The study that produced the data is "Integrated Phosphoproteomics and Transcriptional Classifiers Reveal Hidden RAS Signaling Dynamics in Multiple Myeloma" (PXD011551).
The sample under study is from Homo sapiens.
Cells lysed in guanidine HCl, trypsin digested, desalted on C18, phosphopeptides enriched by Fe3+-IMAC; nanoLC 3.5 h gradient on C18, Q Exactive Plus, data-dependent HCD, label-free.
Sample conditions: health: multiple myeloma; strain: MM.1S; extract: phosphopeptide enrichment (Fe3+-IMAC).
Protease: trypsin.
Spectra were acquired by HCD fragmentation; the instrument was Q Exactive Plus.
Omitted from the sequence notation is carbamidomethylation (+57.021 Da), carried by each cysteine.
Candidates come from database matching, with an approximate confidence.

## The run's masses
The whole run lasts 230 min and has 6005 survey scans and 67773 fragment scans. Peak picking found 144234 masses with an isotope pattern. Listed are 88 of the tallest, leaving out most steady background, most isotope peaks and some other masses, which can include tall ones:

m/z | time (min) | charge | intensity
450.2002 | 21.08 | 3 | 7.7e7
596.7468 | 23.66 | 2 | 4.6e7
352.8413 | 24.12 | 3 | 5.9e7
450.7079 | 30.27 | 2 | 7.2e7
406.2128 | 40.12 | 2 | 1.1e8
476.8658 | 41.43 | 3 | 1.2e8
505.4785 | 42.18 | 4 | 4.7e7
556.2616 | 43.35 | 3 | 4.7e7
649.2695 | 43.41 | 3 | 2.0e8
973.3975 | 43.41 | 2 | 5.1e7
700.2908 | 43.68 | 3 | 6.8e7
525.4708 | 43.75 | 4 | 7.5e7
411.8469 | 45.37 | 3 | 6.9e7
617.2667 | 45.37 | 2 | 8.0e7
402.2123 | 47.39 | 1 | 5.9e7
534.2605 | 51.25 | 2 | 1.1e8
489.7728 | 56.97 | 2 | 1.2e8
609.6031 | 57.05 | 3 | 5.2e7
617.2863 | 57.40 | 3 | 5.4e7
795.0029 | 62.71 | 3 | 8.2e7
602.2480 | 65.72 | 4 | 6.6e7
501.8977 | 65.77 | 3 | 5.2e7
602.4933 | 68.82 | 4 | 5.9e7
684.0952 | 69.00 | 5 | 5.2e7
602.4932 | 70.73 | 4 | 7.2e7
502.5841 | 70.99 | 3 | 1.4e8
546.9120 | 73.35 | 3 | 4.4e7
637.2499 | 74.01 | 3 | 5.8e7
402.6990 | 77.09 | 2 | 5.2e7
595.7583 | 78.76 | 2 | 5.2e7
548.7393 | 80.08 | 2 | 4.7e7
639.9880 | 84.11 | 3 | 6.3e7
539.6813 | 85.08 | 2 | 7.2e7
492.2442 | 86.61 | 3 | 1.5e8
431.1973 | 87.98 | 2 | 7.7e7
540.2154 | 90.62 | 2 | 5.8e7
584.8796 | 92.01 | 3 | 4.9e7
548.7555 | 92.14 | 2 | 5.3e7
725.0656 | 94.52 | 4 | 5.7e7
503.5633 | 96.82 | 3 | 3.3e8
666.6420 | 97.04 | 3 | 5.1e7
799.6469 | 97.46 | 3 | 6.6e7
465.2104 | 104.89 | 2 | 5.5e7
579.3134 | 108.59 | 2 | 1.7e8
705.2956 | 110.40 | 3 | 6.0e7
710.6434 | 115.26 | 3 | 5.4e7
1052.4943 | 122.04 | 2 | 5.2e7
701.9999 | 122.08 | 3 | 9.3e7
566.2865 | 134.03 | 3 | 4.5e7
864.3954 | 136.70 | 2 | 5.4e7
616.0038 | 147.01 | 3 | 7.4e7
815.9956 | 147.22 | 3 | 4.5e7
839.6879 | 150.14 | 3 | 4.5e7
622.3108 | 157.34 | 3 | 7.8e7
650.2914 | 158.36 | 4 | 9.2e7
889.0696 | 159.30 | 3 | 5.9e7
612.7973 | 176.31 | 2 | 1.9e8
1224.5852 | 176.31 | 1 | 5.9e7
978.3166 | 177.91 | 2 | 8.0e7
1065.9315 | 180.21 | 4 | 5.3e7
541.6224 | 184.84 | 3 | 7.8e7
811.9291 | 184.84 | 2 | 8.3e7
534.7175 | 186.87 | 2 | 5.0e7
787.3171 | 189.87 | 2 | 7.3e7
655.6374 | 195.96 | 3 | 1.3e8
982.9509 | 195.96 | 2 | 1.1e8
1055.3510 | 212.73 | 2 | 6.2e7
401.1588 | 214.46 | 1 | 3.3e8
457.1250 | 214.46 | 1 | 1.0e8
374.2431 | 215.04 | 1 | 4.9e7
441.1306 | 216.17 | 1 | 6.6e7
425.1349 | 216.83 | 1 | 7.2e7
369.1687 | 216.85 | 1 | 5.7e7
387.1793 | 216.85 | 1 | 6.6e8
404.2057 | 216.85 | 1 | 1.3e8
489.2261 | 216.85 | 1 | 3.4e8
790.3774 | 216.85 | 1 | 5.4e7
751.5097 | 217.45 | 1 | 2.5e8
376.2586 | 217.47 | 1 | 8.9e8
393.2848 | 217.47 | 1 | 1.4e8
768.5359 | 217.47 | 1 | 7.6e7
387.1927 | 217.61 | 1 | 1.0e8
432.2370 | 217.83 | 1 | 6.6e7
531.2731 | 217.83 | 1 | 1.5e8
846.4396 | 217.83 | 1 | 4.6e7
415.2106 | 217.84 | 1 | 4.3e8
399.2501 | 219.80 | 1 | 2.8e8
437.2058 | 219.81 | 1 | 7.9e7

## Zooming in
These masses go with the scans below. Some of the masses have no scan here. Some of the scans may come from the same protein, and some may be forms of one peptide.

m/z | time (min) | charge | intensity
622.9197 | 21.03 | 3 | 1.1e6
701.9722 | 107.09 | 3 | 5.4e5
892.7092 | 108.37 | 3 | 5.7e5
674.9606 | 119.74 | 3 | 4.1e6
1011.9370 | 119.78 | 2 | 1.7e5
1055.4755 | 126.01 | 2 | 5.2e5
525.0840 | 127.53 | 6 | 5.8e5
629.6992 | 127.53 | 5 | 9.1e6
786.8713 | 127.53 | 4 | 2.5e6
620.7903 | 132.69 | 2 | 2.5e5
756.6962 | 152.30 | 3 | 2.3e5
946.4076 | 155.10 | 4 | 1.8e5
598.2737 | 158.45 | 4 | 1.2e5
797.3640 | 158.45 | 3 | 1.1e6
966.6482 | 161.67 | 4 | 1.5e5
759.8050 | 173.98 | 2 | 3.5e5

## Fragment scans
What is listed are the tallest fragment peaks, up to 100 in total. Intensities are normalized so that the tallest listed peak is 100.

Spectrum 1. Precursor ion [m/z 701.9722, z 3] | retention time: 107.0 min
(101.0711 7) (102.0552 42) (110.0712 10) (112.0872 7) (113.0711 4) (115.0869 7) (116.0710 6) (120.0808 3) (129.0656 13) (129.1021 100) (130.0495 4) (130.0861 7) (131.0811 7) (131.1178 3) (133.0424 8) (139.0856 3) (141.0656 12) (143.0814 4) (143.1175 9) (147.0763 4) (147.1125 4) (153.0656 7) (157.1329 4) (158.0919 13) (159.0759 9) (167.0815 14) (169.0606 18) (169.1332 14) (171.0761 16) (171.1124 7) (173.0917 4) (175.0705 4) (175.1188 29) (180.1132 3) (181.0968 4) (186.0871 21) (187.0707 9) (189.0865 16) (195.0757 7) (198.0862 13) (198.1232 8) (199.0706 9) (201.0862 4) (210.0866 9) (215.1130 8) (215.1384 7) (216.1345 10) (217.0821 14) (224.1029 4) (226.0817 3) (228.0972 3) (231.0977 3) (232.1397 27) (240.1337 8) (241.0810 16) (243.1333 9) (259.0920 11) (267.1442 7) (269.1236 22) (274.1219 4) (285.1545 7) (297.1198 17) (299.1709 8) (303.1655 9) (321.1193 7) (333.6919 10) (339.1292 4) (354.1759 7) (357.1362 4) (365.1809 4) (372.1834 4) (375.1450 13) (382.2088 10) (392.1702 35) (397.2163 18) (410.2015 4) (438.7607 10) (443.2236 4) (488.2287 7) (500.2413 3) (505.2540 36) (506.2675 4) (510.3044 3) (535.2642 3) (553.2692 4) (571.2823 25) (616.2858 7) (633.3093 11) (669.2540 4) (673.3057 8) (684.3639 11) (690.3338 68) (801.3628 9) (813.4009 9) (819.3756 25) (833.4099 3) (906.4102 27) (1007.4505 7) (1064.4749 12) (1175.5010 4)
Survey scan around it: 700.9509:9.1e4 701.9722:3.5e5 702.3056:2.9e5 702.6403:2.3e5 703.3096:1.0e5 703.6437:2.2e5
Sequence: SSKS[+79.9663]AGALEEGTSEGQLCGR
Posterior probability: 0.95
Ion assignments: 690.3338 = y6, 102.0552 = immonium E, 505.2540 = y4, 392.1702 = y3, 175.1188 = y1, 906.4102 = y8, 232.1397 = y2, 819.3756 = y7, 571.2823 = b7-H3PO4, 158.0919 = y1-NH3, 375.1450 = y3-NH3, 1064.4749 = y10, 684.3639 = b8-H3PO4, 633.3093 = y5, 813.4009 = b9-H3PO4, 303.1655 = b3, 801.3628 = y7-H2O, 133.0424 = immonium C(cam), 673.3057 = y6-NH3, 215.1130 = y2-NH3, 299.1709 = internal GQL, 112.0872 = immonium R-NH3, 101.0711 = immonium Q, 616.2858 = y5-NH3, 1007.4505 = y9, 285.1545 = b3-H2O, 488.2287 = y4-NH3, 143.0814 = b3-H2O++, 443.2236 = b5-H3PO4, 175.0705 = b2, 669.2540 = b7, 372.1834 = b4-H3PO4, 1175.5010 = y11-H2O, 147.0763 = a2, 500.2413 = b6-H3PO4

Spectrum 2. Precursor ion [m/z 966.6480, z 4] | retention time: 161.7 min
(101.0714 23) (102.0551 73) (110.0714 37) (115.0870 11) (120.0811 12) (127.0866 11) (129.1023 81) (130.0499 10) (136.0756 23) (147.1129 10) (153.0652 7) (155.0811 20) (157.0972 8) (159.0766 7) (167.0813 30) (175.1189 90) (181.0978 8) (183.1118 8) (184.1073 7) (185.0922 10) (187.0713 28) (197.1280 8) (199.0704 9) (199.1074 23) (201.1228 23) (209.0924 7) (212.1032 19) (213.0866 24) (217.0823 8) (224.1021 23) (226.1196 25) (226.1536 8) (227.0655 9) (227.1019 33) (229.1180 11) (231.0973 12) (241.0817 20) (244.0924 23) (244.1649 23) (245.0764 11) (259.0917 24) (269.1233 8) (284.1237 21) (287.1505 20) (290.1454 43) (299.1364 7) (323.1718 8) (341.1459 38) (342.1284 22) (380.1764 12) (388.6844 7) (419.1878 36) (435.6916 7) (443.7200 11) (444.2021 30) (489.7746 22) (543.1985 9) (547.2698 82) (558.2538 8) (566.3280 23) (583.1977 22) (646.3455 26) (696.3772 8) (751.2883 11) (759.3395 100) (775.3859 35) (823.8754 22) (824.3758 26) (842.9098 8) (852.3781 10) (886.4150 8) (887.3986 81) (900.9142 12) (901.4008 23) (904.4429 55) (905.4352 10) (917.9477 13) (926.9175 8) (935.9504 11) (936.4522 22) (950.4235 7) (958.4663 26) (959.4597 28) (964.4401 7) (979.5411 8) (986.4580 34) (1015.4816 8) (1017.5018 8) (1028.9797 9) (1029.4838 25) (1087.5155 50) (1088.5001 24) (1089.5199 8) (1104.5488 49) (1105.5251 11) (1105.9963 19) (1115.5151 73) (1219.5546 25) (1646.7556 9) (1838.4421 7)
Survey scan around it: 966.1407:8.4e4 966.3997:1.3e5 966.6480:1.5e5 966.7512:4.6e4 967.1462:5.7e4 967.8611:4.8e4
Sequence: FRENPDQVEPEDGS[+79.9663]DVS[+79.9663]PGPNSEDSIEEVKEDR with an M+2 precursor
Posterior probability: 0.98
Ion assignments: 759.3395 = b6, 175.1189 = y1, 547.2698 = b4, 887.3986 = b7, 1115.5151 = b9, 102.0551 = immonium E, 904.4429 = y7, 1087.5155 = y9-NH3, 1104.5488 = y9, 290.1454 = y2, 341.1459 = internal ENP, 419.1878 = y3, 775.3859 = y6, 986.4580 = b8, 227.1019 = internal EP, 444.2021 = b7++, 646.3455 = y5, 824.3758 = y14++ 13C, 958.4663 = a8, 213.0866 = internal PD, 259.0917 = internal EE, 199.1074 = internal EP-CO, 244.0924 = internal EN, 101.0714 = immonium Q, 201.1228 = internal SI, 342.1284 = internal PED, 823.8754 = y14++, 241.0817 = internal EE-H2O, 287.1505 = b2-NH3, 155.0811 = internal PG, 212.1032 = internal NP, 231.0973 = internal EE-CO, 380.1764 = b6++, 120.0811 = immonium F, 900.9142 = y16++, 229.1180 = internal VE, 443.7200 = y7-H2O++, 245.0764 = internal ED, 127.0866 = internal PG-CO, 852.3781 = y15++, 185.0922 = internal PD-CO, 199.0704 = internal SE-H2O, 1646.7556 = y14, 227.0655 = internal ED-H2O, 1017.5018 = y8, 269.1233 = internal GPN, 558.2538 = b9++, 217.0823 = internal SE, 886.4150 = y7-H2O, 183.1118 = internal SI-H2O, 299.1364 = internal PNS, 209.0924 = internal EP-H2O, 435.6916 = b7-NH3++, 184.1073 = internal NP-CO

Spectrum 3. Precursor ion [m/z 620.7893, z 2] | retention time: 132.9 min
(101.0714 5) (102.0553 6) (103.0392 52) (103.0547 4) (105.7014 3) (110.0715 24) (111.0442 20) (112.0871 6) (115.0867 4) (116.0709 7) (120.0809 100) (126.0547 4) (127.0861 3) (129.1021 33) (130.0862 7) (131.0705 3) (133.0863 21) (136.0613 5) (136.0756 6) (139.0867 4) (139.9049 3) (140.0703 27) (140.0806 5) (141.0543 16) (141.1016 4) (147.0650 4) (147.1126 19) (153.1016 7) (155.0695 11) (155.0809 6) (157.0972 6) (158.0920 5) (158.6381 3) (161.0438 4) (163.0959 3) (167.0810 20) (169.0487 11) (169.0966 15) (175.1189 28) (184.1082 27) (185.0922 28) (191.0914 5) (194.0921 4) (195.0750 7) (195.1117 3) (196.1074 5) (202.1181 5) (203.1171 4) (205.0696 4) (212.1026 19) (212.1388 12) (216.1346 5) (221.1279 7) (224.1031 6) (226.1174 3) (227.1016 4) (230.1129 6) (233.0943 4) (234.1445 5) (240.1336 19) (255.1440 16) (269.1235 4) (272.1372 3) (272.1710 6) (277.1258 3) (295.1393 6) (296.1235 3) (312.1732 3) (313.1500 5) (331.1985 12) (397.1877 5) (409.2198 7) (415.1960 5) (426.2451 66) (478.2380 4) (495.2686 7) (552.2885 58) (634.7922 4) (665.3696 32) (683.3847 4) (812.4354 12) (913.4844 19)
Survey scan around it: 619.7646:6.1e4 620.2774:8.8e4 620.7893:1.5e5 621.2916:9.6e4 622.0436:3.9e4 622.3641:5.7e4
Sequence: QTTFLGS[+79.9663]PGPR
Posterior probability: 0.99
Ion assignments: 120.0809 = immonium F, 426.2451 = y4, 552.2885 = y6-H3PO4, 665.3696 = y7-H3PO4, 175.1189 = y1, 913.4844 = y9-H3PO4, 212.1026 = b2-H2O, 255.1440 = y2-NH3, 812.4354 = y8-H3PO4, 495.2686 = y5-H3PO4, 409.2198 = y4-NH3, 230.1129 = b2, 112.0871 = immonium R-NH3, 272.1710 = y2, 155.0809 = internal PG, 202.1181 = a2, 313.1500 = b3-H2O, 101.0714 = a1, 158.0920 = y1-NH3, 127.0861 = internal PG-CO

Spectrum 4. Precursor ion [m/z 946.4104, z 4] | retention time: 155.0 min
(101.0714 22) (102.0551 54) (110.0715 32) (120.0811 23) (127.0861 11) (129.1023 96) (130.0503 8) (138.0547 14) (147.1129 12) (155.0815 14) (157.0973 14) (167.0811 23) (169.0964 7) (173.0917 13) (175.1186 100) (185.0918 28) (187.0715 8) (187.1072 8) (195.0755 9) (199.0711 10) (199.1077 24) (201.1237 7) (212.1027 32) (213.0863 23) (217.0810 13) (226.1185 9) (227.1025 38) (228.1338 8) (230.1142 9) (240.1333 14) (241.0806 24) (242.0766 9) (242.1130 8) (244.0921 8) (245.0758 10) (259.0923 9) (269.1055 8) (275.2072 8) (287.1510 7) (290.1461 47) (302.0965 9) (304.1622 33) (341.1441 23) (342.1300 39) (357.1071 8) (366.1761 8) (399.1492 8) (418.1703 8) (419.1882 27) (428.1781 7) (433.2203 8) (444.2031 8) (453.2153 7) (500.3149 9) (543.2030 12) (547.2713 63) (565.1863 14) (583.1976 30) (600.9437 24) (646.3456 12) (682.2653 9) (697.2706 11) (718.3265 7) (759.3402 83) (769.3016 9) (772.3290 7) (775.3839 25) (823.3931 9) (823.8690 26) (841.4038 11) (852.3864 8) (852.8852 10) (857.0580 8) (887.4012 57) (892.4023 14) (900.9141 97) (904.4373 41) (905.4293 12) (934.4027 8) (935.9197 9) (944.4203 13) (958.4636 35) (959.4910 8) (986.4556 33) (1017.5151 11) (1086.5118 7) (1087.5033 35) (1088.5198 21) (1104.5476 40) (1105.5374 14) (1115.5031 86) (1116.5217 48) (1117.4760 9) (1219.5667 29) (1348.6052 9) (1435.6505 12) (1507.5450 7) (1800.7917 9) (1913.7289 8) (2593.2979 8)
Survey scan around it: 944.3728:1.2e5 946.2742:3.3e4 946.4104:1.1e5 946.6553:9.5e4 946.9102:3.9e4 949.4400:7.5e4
Sequence: FRENPDQVEPEDGS[+79.9663]DVSPGPNSEDSIEEVKEDR with an M+1 precursor
Posterior probability: 0.75
Runners-up: FRENPDQVEPEDGSDVS[+79.9663]PGPNSEDSIEEVKEDR with an M+1 precursor (0.25)
Ion assignments, assuming the first: 175.1186 = y1, 900.9141 = y16++, 1115.5031 = b9, 759.3402 = b6, 547.2713 = b4, 887.4012 = b7, 102.0551 = immonium E, 290.1461 = y2, 904.4373 = y7, 1104.5476 = y9, 342.1300 = internal PED, 227.1025 = internal EP, 958.4636 = a8, 986.4556 = b8, 212.1027 = internal NP, 1219.5667 = y10, 185.0918 = internal SP, 419.1882 = y3, 823.8690 = y14++, 775.3839 = y6, 600.9437 = y16+++, 241.0806 = internal EE-H2O, 199.1077 = internal EP-CO, 213.0863 = internal PD, 167.0811 = internal SP-H2O, 341.1441 = internal ENP, 120.0811 = immonium F, 101.0714 = immonium Q, 155.0815 = internal PG, 157.0973 = internal SP-CO, 892.4023 = y16-NH3++, 217.0810 = internal SE, 944.4203 = y17++, 1435.6505 = y12, 646.3456 = y5, 543.2030 = internal PNSED, 1017.5151 = y8, 127.0861 = internal PG-CO, 852.8852 = y15++ 13C, 199.0711 = internal SE-H2O, 245.0758 = internal ED, 302.0965 = internal EDG, 1348.6052 = y11, 935.9197 = y17-NH3++, 259.0923 = internal EE, 1800.7917 = y16, 433.2203 = b3, 244.0921 = internal EN, 366.1761 = internal PGPN, 399.1492 = internal PEDG, 444.2031 = b7++, 228.1338 = internal QV, 852.3864 = y15++, 187.1072 = internal VS, 242.1130 = internal SPG, 428.1781 = internal PNSE, 169.0964 = internal VS-H2O, 201.1237 = internal SI, 718.3265 = y12++, 287.1510 = b2-NH3

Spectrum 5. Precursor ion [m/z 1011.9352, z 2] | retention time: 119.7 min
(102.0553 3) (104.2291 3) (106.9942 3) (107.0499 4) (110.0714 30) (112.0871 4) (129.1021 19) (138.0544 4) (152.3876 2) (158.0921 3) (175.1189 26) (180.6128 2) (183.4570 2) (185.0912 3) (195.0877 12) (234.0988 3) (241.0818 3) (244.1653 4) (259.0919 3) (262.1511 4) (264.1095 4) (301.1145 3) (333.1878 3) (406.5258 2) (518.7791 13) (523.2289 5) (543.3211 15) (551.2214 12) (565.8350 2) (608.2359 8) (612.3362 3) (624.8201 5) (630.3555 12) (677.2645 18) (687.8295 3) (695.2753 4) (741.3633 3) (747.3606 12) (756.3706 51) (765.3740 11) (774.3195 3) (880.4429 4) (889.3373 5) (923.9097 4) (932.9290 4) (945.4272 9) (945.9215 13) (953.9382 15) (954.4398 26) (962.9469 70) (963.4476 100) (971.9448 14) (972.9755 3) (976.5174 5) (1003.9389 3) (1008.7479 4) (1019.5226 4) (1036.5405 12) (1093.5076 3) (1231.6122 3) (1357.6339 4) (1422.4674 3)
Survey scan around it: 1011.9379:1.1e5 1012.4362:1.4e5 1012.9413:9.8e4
Sequence: [+42.0106]-AAGGDHGS[+79.9663]PDSYRSPLASR
Posterior probability: 0.99
Ion assignments: 963.4476 = p-H3PO4++ 13C, 962.9469 = p-H3PO4++, 756.3706 = y14-H3PO4++, 110.0714 = immonium H, 175.1189 = y1, 677.2645 = b8-H3PO4, 543.3211 = y5, 518.7791 = y9++, 1036.5405 = y9, 551.2214 = b6, 195.0877 = internal HG, 630.3555 = y6, 608.2359 = b7, 889.3373 = b10-H3PO4, 624.8201 = y11++, 112.0871 = immonium R-NH3, 262.1511 = y2, 1019.5226 = y9-NH3, 1231.6122 = y11-NH3, 687.8295 = y13-H3PO4++, 301.1145 = internal AGGD, 185.0912 = b2, 612.3362 = y6-H2O, 774.3195 = b9-H3PO4, 158.0921 = y1-NH3, 333.1878 = y3

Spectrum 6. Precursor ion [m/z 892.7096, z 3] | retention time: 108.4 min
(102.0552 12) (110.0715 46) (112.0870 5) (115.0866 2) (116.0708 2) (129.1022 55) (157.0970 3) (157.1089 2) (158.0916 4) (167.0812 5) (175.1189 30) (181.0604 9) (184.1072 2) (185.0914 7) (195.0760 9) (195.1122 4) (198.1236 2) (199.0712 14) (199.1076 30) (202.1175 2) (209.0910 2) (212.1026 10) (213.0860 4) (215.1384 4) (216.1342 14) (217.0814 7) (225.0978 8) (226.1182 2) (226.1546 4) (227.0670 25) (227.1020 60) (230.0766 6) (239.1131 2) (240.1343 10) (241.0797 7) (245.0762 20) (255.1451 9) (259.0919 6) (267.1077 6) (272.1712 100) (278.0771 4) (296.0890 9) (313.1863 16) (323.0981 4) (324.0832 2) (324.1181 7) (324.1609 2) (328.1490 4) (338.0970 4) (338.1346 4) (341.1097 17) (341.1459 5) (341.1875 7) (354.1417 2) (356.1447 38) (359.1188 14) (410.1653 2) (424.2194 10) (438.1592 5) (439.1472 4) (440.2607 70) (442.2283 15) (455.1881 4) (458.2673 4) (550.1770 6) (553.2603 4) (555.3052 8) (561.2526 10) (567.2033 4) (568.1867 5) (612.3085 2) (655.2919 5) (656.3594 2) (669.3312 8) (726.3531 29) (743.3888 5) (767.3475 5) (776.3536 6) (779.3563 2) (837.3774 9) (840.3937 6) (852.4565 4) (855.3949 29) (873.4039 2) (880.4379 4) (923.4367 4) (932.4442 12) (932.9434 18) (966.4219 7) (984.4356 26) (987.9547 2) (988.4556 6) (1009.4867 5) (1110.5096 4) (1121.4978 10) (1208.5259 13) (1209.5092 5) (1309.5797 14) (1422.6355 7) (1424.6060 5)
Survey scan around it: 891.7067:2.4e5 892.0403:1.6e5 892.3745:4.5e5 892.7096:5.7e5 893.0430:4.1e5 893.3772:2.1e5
Sequence: EDNPEEPSKEITSHEEGGGDVS[+79.9663]PR with an M+1 precursor
Posterior probability: 0.98
Ion assignments: 272.1712 = y2, 440.2607 = y4-H3PO4, 227.1020 = internal PE, 110.0715 = immonium H, 356.1447 = internal PEE, 199.1076 = internal PE-CO, 175.1189 = y1, 855.3949 = y9-H3PO4, 726.3531 = y8-H3PO4, 984.4356 = y10-H3PO4, 227.0670 = b2-H2O, 245.0762 = b2, 932.9434 = y18-H3PO4++ 13C, 341.1097 = b3-H2O, 313.1863 = internal PSK, 442.2283 = internal EPSK, 216.1342 = internal SK, 1309.5797 = y13-H3PO4, 359.1188 = b3, 1208.5259 = y12-H3PO4, 932.4442 = y18-H3PO4++, 102.0552 = a1, 561.2526 = y11-H3PO4++, 212.1026 = internal NP, 1121.4978 = y11-H3PO4, 255.1451 = y2-NH3, 225.0978 = internal SH, 669.3312 = y7-H3PO4, 341.1875 = y3-H3PO4, 241.0797 = internal EE-H2O, 217.0814 = a2, 1422.6355 = y14-H3PO4, 185.0914 = internal PS, 267.1077 = internal HE, 259.0919 = internal EE, 776.3536 = y15-H3PO4++, 230.0766 = internal DN, 840.3937 = y16-H3PO4++, 167.0812 = internal PS-H2O, 655.2919 = y13-H3PO4++, 112.0870 = immonium R-NH3, 341.1459 = internal NPE, 438.1592 = b4-H2O, 568.1867 = b5-NH3, 338.1346 = internal PEE-H2O, 567.2033 = b5-H2O, 455.1881 = internal TSHE, 439.1472 = b4-NH3, 158.0916 = y1-NH3, 215.1384 = internal IT, 157.0970 = internal PS-CO, 184.1072 = internal NP-CO, 354.1417 = internal SHE, 612.3085 = y6-H3PO4, 157.1089 = y1-H2O, 209.0910 = internal PE-H2O, 656.3594 = internal PSKEIT, 239.1131 = internal HE-CO, 198.1236 = internal SK-H2O

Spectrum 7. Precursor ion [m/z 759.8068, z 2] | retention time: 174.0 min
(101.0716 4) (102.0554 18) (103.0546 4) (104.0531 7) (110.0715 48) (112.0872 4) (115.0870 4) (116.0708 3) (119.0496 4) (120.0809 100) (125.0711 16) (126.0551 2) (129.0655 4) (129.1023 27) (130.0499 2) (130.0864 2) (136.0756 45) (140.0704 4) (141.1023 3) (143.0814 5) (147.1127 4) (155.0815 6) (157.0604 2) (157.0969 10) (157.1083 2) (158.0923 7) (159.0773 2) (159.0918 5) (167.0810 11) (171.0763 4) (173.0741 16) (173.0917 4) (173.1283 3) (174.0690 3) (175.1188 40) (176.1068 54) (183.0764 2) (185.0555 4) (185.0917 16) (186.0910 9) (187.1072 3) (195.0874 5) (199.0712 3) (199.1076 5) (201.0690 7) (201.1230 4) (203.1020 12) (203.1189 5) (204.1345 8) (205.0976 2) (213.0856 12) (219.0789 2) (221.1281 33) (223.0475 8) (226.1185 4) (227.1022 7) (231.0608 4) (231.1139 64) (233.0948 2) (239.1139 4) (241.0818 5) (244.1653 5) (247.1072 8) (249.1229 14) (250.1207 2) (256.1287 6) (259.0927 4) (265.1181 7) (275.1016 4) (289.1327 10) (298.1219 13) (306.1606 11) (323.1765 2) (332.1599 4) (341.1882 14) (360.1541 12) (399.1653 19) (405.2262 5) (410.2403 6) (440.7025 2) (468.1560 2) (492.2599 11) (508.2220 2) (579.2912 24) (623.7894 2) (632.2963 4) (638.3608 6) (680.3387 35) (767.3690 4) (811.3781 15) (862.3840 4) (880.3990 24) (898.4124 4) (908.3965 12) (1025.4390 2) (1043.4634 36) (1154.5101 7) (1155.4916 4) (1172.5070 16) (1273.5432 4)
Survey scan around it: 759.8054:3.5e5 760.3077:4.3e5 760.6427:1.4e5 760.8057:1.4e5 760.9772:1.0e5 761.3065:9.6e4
Sequence: FTEYS[+79.9663]MTSSVMR
Posterior probability: 0.99
Ion assignments: 120.0809 = immonium F, 231.1139 = b2-H2O, 136.0756 = immonium Y, 175.1188 = y1, 1043.4634 = y9-H3PO4, 680.3387 = y6, 221.1281 = a2, 880.3990 = y8-H3PO4, 579.2912 = y5, 102.0554 = immonium E, 1172.5070 = y10-H3PO4, 811.3781 = y7, 249.1229 = b2, 360.1541 = b3-H2O, 492.2599 = y4, 306.1606 = y2, 289.1327 = y2-NH3, 104.0531 = immonium M, 158.0923 = y1-NH3, 405.2262 = y3, 332.1599 = y6-NH3++, 112.0872 = immonium R-NH3, 1273.5432 = y11-H3PO4, 187.1072 = internal SV, 157.1083 = y1-H2O, 440.7025 = y8-H3PO4++, 233.0948 = internal MT

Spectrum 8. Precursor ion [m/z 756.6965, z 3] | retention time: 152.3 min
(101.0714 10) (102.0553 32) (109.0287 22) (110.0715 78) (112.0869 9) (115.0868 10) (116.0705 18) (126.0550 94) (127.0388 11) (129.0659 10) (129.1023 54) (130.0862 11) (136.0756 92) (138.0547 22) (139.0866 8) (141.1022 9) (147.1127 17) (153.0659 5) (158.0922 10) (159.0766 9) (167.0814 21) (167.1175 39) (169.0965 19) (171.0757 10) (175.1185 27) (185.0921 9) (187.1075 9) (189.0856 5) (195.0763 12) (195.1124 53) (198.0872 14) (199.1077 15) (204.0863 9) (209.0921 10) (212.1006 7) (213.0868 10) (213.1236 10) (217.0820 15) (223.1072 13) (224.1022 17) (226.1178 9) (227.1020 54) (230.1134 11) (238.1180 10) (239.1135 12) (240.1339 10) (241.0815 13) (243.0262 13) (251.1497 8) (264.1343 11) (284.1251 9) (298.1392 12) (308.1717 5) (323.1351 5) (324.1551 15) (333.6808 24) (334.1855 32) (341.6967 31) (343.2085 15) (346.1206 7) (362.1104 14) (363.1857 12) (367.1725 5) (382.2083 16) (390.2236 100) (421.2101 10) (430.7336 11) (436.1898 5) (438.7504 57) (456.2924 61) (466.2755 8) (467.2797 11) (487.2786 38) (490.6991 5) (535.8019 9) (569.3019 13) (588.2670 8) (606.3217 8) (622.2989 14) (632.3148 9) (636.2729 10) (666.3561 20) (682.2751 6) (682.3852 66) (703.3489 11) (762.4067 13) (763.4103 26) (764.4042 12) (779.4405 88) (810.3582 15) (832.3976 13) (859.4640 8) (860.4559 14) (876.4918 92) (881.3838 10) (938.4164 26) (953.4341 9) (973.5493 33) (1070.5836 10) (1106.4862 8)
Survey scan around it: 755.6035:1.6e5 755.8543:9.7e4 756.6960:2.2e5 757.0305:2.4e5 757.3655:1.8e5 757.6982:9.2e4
Sequence: YSTLHTQS[+79.9663]AEPPPPPEPARI
Posterior probability: 0.60
Runners-up: YS[+79.9663]TLHTQSAEPPPPPEPARI (0.10); YSTLHT[+79.9663]QSAEPPPPPEPARI (0.10); YST[+79.9663]LHTQSAEPPPPPEPARI (0.05)
Ion assignments, assuming the first: 390.2236 = y7++, 136.0756 = immonium Y, 876.4918 = y8, 779.4405 = y7, 110.0715 = immonium H, 682.3852 = y6, 456.2924 = y4, 438.7504 = y8++, 487.2786 = y9++, 973.5493 = y9, 102.0553 = immonium E, 341.6967 = y6++, 324.1551 = a3, 762.4067 = y7-NH3, 223.1072 = a2, 298.1392 = internal AEP, 101.0714 = immonium Q, 421.2101 = internal EPPP, 535.8019 = y10++, 112.0869 = immonium R-NH3, 859.4640 = y8-NH3, 367.1725 = internal HTQ, 490.6991 = b8-H2O++

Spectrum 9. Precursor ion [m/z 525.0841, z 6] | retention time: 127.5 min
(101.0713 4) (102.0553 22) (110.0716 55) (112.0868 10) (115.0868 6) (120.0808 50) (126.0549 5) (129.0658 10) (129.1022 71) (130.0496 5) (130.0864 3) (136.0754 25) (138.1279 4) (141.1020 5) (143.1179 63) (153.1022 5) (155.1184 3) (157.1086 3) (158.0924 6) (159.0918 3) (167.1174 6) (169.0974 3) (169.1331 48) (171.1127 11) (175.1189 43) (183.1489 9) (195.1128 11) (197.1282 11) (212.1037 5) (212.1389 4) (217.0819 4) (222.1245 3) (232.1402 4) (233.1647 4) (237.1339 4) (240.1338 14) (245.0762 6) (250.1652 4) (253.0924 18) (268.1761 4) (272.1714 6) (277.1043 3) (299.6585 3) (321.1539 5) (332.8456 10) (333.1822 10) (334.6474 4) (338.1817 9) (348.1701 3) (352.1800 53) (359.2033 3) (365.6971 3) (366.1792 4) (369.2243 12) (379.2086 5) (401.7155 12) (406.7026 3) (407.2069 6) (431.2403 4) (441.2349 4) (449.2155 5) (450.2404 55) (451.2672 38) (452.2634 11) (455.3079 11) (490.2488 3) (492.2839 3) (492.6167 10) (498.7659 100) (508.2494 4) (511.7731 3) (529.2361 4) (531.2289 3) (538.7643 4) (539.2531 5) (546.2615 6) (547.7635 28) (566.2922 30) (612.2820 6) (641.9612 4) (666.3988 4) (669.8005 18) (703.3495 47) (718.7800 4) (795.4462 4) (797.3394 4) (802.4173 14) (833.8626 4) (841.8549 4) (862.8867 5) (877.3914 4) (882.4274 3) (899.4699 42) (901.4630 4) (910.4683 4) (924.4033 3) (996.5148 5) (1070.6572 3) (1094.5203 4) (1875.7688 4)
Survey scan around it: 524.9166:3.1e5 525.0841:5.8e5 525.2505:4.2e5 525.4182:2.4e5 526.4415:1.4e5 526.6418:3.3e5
Sequence: AVKRPNEDS[+79.9663]DEDEEKGAVVPPVHDIYR with an M+1 precursor
Posterior probability: 0.99
Ion assignments: 498.7659 = y8++, 143.1179 = a2, 450.2404 = y7++, 110.0716 = immonium H, 352.1800 = y5++, 169.1331 = internal VP-CO, 703.3495 = y5, 175.1189 = y1, 899.4699 = y7, 451.2672 = y3, 566.2922 = y4, 547.7635 = b10-H3PO4++, 136.0754 = immonium Y, 102.0553 = immonium E, 253.0924 = internal HD, 669.8005 = b12-H3PO4++, 802.4173 = y6, 401.7155 = y6++, 197.1282 = internal VP, 455.3079 = b4, 171.1127 = b2, 195.1128 = internal PP, 129.0658 = internal GA, 333.1822 = y8+++ 13C, 332.8456 = y8+++, 112.0868 = immonium R-NH3, 338.1817 = y2, 245.0762 = internal ED, 167.1174 = internal PP-CO, 158.0924 = y1-NH3, 612.2820 = b11-H3PO4++, 449.2155 = internal PVHD, 996.5148 = y8, 862.8867 = b15-H3PO4++, 212.1037 = internal PN, 321.1539 = y2-NH3, 141.1020 = b3-H2O++, 153.1022 = b2-H2O, 718.7800 = b12++, 237.1339 = internal VH, 910.4683 = b8, 217.0819 = internal ED-CO, 529.2361 = internal HDIY, 441.2349 = y7-H2O++, 366.1792 = internal HDI, 101.0713 = internal GA-CO, 1094.5203 = b10-H3PO4, 431.2403 = internal PPVH, 795.4462 = b7, 666.3988 = b6, 157.1086 = y1-H2O, 490.2488 = b9-H3PO4++

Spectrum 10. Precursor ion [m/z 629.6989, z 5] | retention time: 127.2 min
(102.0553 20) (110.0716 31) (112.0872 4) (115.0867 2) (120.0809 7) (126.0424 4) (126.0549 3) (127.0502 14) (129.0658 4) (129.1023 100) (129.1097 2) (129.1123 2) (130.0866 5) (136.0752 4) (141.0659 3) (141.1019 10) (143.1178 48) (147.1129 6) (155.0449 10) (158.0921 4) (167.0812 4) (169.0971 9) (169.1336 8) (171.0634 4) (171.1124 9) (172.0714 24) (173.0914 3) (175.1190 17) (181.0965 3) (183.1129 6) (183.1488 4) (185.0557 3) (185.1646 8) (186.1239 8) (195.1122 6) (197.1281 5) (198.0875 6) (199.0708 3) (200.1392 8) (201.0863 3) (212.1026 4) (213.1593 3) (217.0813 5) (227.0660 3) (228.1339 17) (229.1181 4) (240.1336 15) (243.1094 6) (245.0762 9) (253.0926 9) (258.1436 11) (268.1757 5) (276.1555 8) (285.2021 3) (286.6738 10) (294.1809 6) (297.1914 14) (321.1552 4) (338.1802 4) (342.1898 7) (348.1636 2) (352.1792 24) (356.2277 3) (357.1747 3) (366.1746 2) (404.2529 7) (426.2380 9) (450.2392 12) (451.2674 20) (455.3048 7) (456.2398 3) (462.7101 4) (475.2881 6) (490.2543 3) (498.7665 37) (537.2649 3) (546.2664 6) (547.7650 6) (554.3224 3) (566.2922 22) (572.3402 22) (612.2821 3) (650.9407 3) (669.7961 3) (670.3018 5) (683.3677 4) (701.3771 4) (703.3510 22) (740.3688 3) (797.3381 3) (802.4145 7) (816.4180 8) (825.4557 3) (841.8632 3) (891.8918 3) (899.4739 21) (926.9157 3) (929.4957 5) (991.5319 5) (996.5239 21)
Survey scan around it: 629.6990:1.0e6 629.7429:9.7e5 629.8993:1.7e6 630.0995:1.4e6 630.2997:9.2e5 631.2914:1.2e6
Sequence: AVKRPNEDS[+79.9663]DEDEEKGAVVPPVHDIYR
Posterior probability: 0.99
Ion assignments: 143.1178 = a2, 498.7665 = y8++, 110.0716 = immonium H, 352.1792 = y5++, 566.2922 = y4, 703.3510 = y5, 996.5239 = y8, 899.4739 = y7, 102.0553 = immonium E, 451.2674 = y3, 175.1190 = y1, 228.1339 = internal GAV, 450.2392 = y7++, 141.1019 = b3-H2O++, 171.1124 = b2, 802.4145 = y6, 455.3048 = b4, 546.2664 = internal PPVHD, 547.7650 = b10-H3PO4++, 294.1809 = internal VPP, 158.0921 = y1-NH3, 112.0872 = immonium R-NH3, 338.1802 = y2, 321.1552 = y2-NH3, 136.0752 = immonium Y, 356.2277 = internal KGAV, 650.9407 = b17+++, 612.2821 = b11-H3PO4++, 926.9157 = b17-H3PO4++, 669.7961 = b12-H3PO4++, 490.2543 = b9-H3PO4++, 129.1123 = immonium R, 366.1746 = internal HDI

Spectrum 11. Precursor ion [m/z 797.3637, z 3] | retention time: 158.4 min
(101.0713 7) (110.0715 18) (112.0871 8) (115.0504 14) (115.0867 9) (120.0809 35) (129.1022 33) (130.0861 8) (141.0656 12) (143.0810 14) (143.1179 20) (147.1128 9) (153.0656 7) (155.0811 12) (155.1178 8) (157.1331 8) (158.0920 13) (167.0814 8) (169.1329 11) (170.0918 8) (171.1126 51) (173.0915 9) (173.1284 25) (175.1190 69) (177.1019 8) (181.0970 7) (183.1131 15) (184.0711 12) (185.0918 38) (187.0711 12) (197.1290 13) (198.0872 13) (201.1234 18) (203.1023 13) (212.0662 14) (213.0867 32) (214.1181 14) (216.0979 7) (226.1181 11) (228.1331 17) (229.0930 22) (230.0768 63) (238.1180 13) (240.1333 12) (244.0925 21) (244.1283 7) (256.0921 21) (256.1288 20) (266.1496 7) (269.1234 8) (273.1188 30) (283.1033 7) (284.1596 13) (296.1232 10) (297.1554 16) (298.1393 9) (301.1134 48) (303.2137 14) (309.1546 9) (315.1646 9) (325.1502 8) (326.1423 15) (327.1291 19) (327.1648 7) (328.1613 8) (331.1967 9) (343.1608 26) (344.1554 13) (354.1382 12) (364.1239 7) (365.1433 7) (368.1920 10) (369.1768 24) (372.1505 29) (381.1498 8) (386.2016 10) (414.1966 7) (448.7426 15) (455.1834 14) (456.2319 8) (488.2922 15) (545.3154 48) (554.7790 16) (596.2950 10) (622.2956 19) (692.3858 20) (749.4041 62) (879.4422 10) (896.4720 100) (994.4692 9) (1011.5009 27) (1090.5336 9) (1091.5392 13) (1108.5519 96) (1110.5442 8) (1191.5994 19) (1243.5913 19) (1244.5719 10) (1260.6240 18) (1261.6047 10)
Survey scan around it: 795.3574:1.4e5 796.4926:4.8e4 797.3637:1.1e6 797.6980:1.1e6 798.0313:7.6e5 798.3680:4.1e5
Sequence: IGGDAATTVNNST[+79.9663]PDFGFGGQKR
Posterior probability: 0.90
Runners-up: IGGDAATTVNNS[+79.9663]TPDFGFGGQKR (0.05)
Ion assignments, assuming the first: 896.4720 = y8, 1108.5519 = y10, 175.1190 = y1, 230.0768 = internal GGD, 749.4041 = y7, 171.1126 = b2, 301.1134 = internal GGDA, 545.3154 = y5, 185.0918 = internal PD-CO, 120.0809 = immonium F, 213.0867 = internal PD, 1011.5009 = y9, 343.1608 = b4, 173.1284 = internal TV-CO, 229.0930 = internal NN, 244.0925 = internal GDA, 143.1179 = a2, 692.3858 = y6, 1191.5994 = y11-H3PO4, 201.1234 = internal TV, 228.1331 = b3, 554.7790 = y10++, 488.2922 = y4, 183.1131 = internal TV-H2O, 448.7426 = y8++, 115.0504 = internal GG, 303.2137 = y2, 214.1181 = internal VN, 143.0810 = internal AA, 158.0920 = y1-NH3, 203.1023 = internal TT, 187.0711 = internal DA, 155.0811 = internal AT-H2O, 226.1181 = internal AAT-H2O, 879.4422 = y8-NH3, 386.2016 = a5, 596.2950 = y11-H3PO4++, 173.0915 = internal AT, 315.1646 = a4, 994.4692 = y9-NH3, 115.0867 = internal AA-CO, 1090.5336 = y10-H2O, 328.1613 = internal VNN, 325.1502 = b4-H2O, 112.0871 = immonium R-NH3, 244.1283 = internal AAT, 414.1966 = b5, 101.0713 = immonium Q

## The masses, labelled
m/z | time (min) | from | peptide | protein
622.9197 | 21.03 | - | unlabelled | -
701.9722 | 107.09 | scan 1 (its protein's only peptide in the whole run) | SSKS[+79.9663]AGALEEGTSEGQLCGR | ARMC10 (rests on one peptide)
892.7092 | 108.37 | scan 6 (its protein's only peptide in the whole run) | EDNPEEPSKEITSHEEGGGDVS[+79.9663]PR with an M+1 precursor | LCOR (rests on one peptide)
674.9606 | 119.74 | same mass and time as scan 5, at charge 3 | [+42.0106]-AAGGDHGS[+79.9663]PDSYRSPLASR | ADSL
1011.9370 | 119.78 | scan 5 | [+42.0106]-AAGGDHGS[+79.9663]PDSYRSPLASR | ADSL
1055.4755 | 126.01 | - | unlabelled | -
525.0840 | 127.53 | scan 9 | AVKRPNEDS[+79.9663]DEDEEKGAVVPPVHDIYR with an M+1 precursor | CSTF3
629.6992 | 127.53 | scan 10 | AVKRPNEDS[+79.9663]DEDEEKGAVVPPVHDIYR | CSTF3
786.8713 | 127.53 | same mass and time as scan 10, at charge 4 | AVKRPNEDS[+79.9663]DEDEEKGAVVPPVHDIYR | CSTF3
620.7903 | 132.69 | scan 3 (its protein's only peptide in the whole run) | QTTFLGS[+79.9663]PGPR | OSBPL5 (rests on one peptide)
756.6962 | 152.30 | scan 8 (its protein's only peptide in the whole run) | YSTLHTQS[+79.9663]AEPPPPPEPARI (site uncertain) | CD99L2 (rests on one peptide)
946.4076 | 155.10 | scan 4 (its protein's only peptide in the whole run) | FRENPDQVEPEDGS[+79.9663]DVSPGPNSEDSIEEVKEDR with an M+1 precursor (site uncertain) | LCOR (rests on one peptide)
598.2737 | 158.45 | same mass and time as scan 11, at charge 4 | IGGDAATTVNNST[+79.9663]PDFGFGGQKR (site uncertain) | KHSRP
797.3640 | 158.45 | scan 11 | IGGDAATTVNNST[+79.9663]PDFGFGGQKR (site uncertain) | KHSRP
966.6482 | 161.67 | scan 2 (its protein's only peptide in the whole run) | FRENPDQVEPEDGS[+79.9663]DVS[+79.9663]PGPNSEDSIEEVKEDR with an M+2 precursor | LCOR (rests on one peptide)
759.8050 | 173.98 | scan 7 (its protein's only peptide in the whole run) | FTEYS[+79.9663]MTSSVMR | LTV1 (rests on one peptide)

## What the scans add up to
- Scans 2, 4 and 6: 2 peptides of Isoform 3 of Ligand-dependent corepressor (LCOR, Q96JN0-3). These scans cover residues 562-585 and 1261-1293 of its 1557 residues.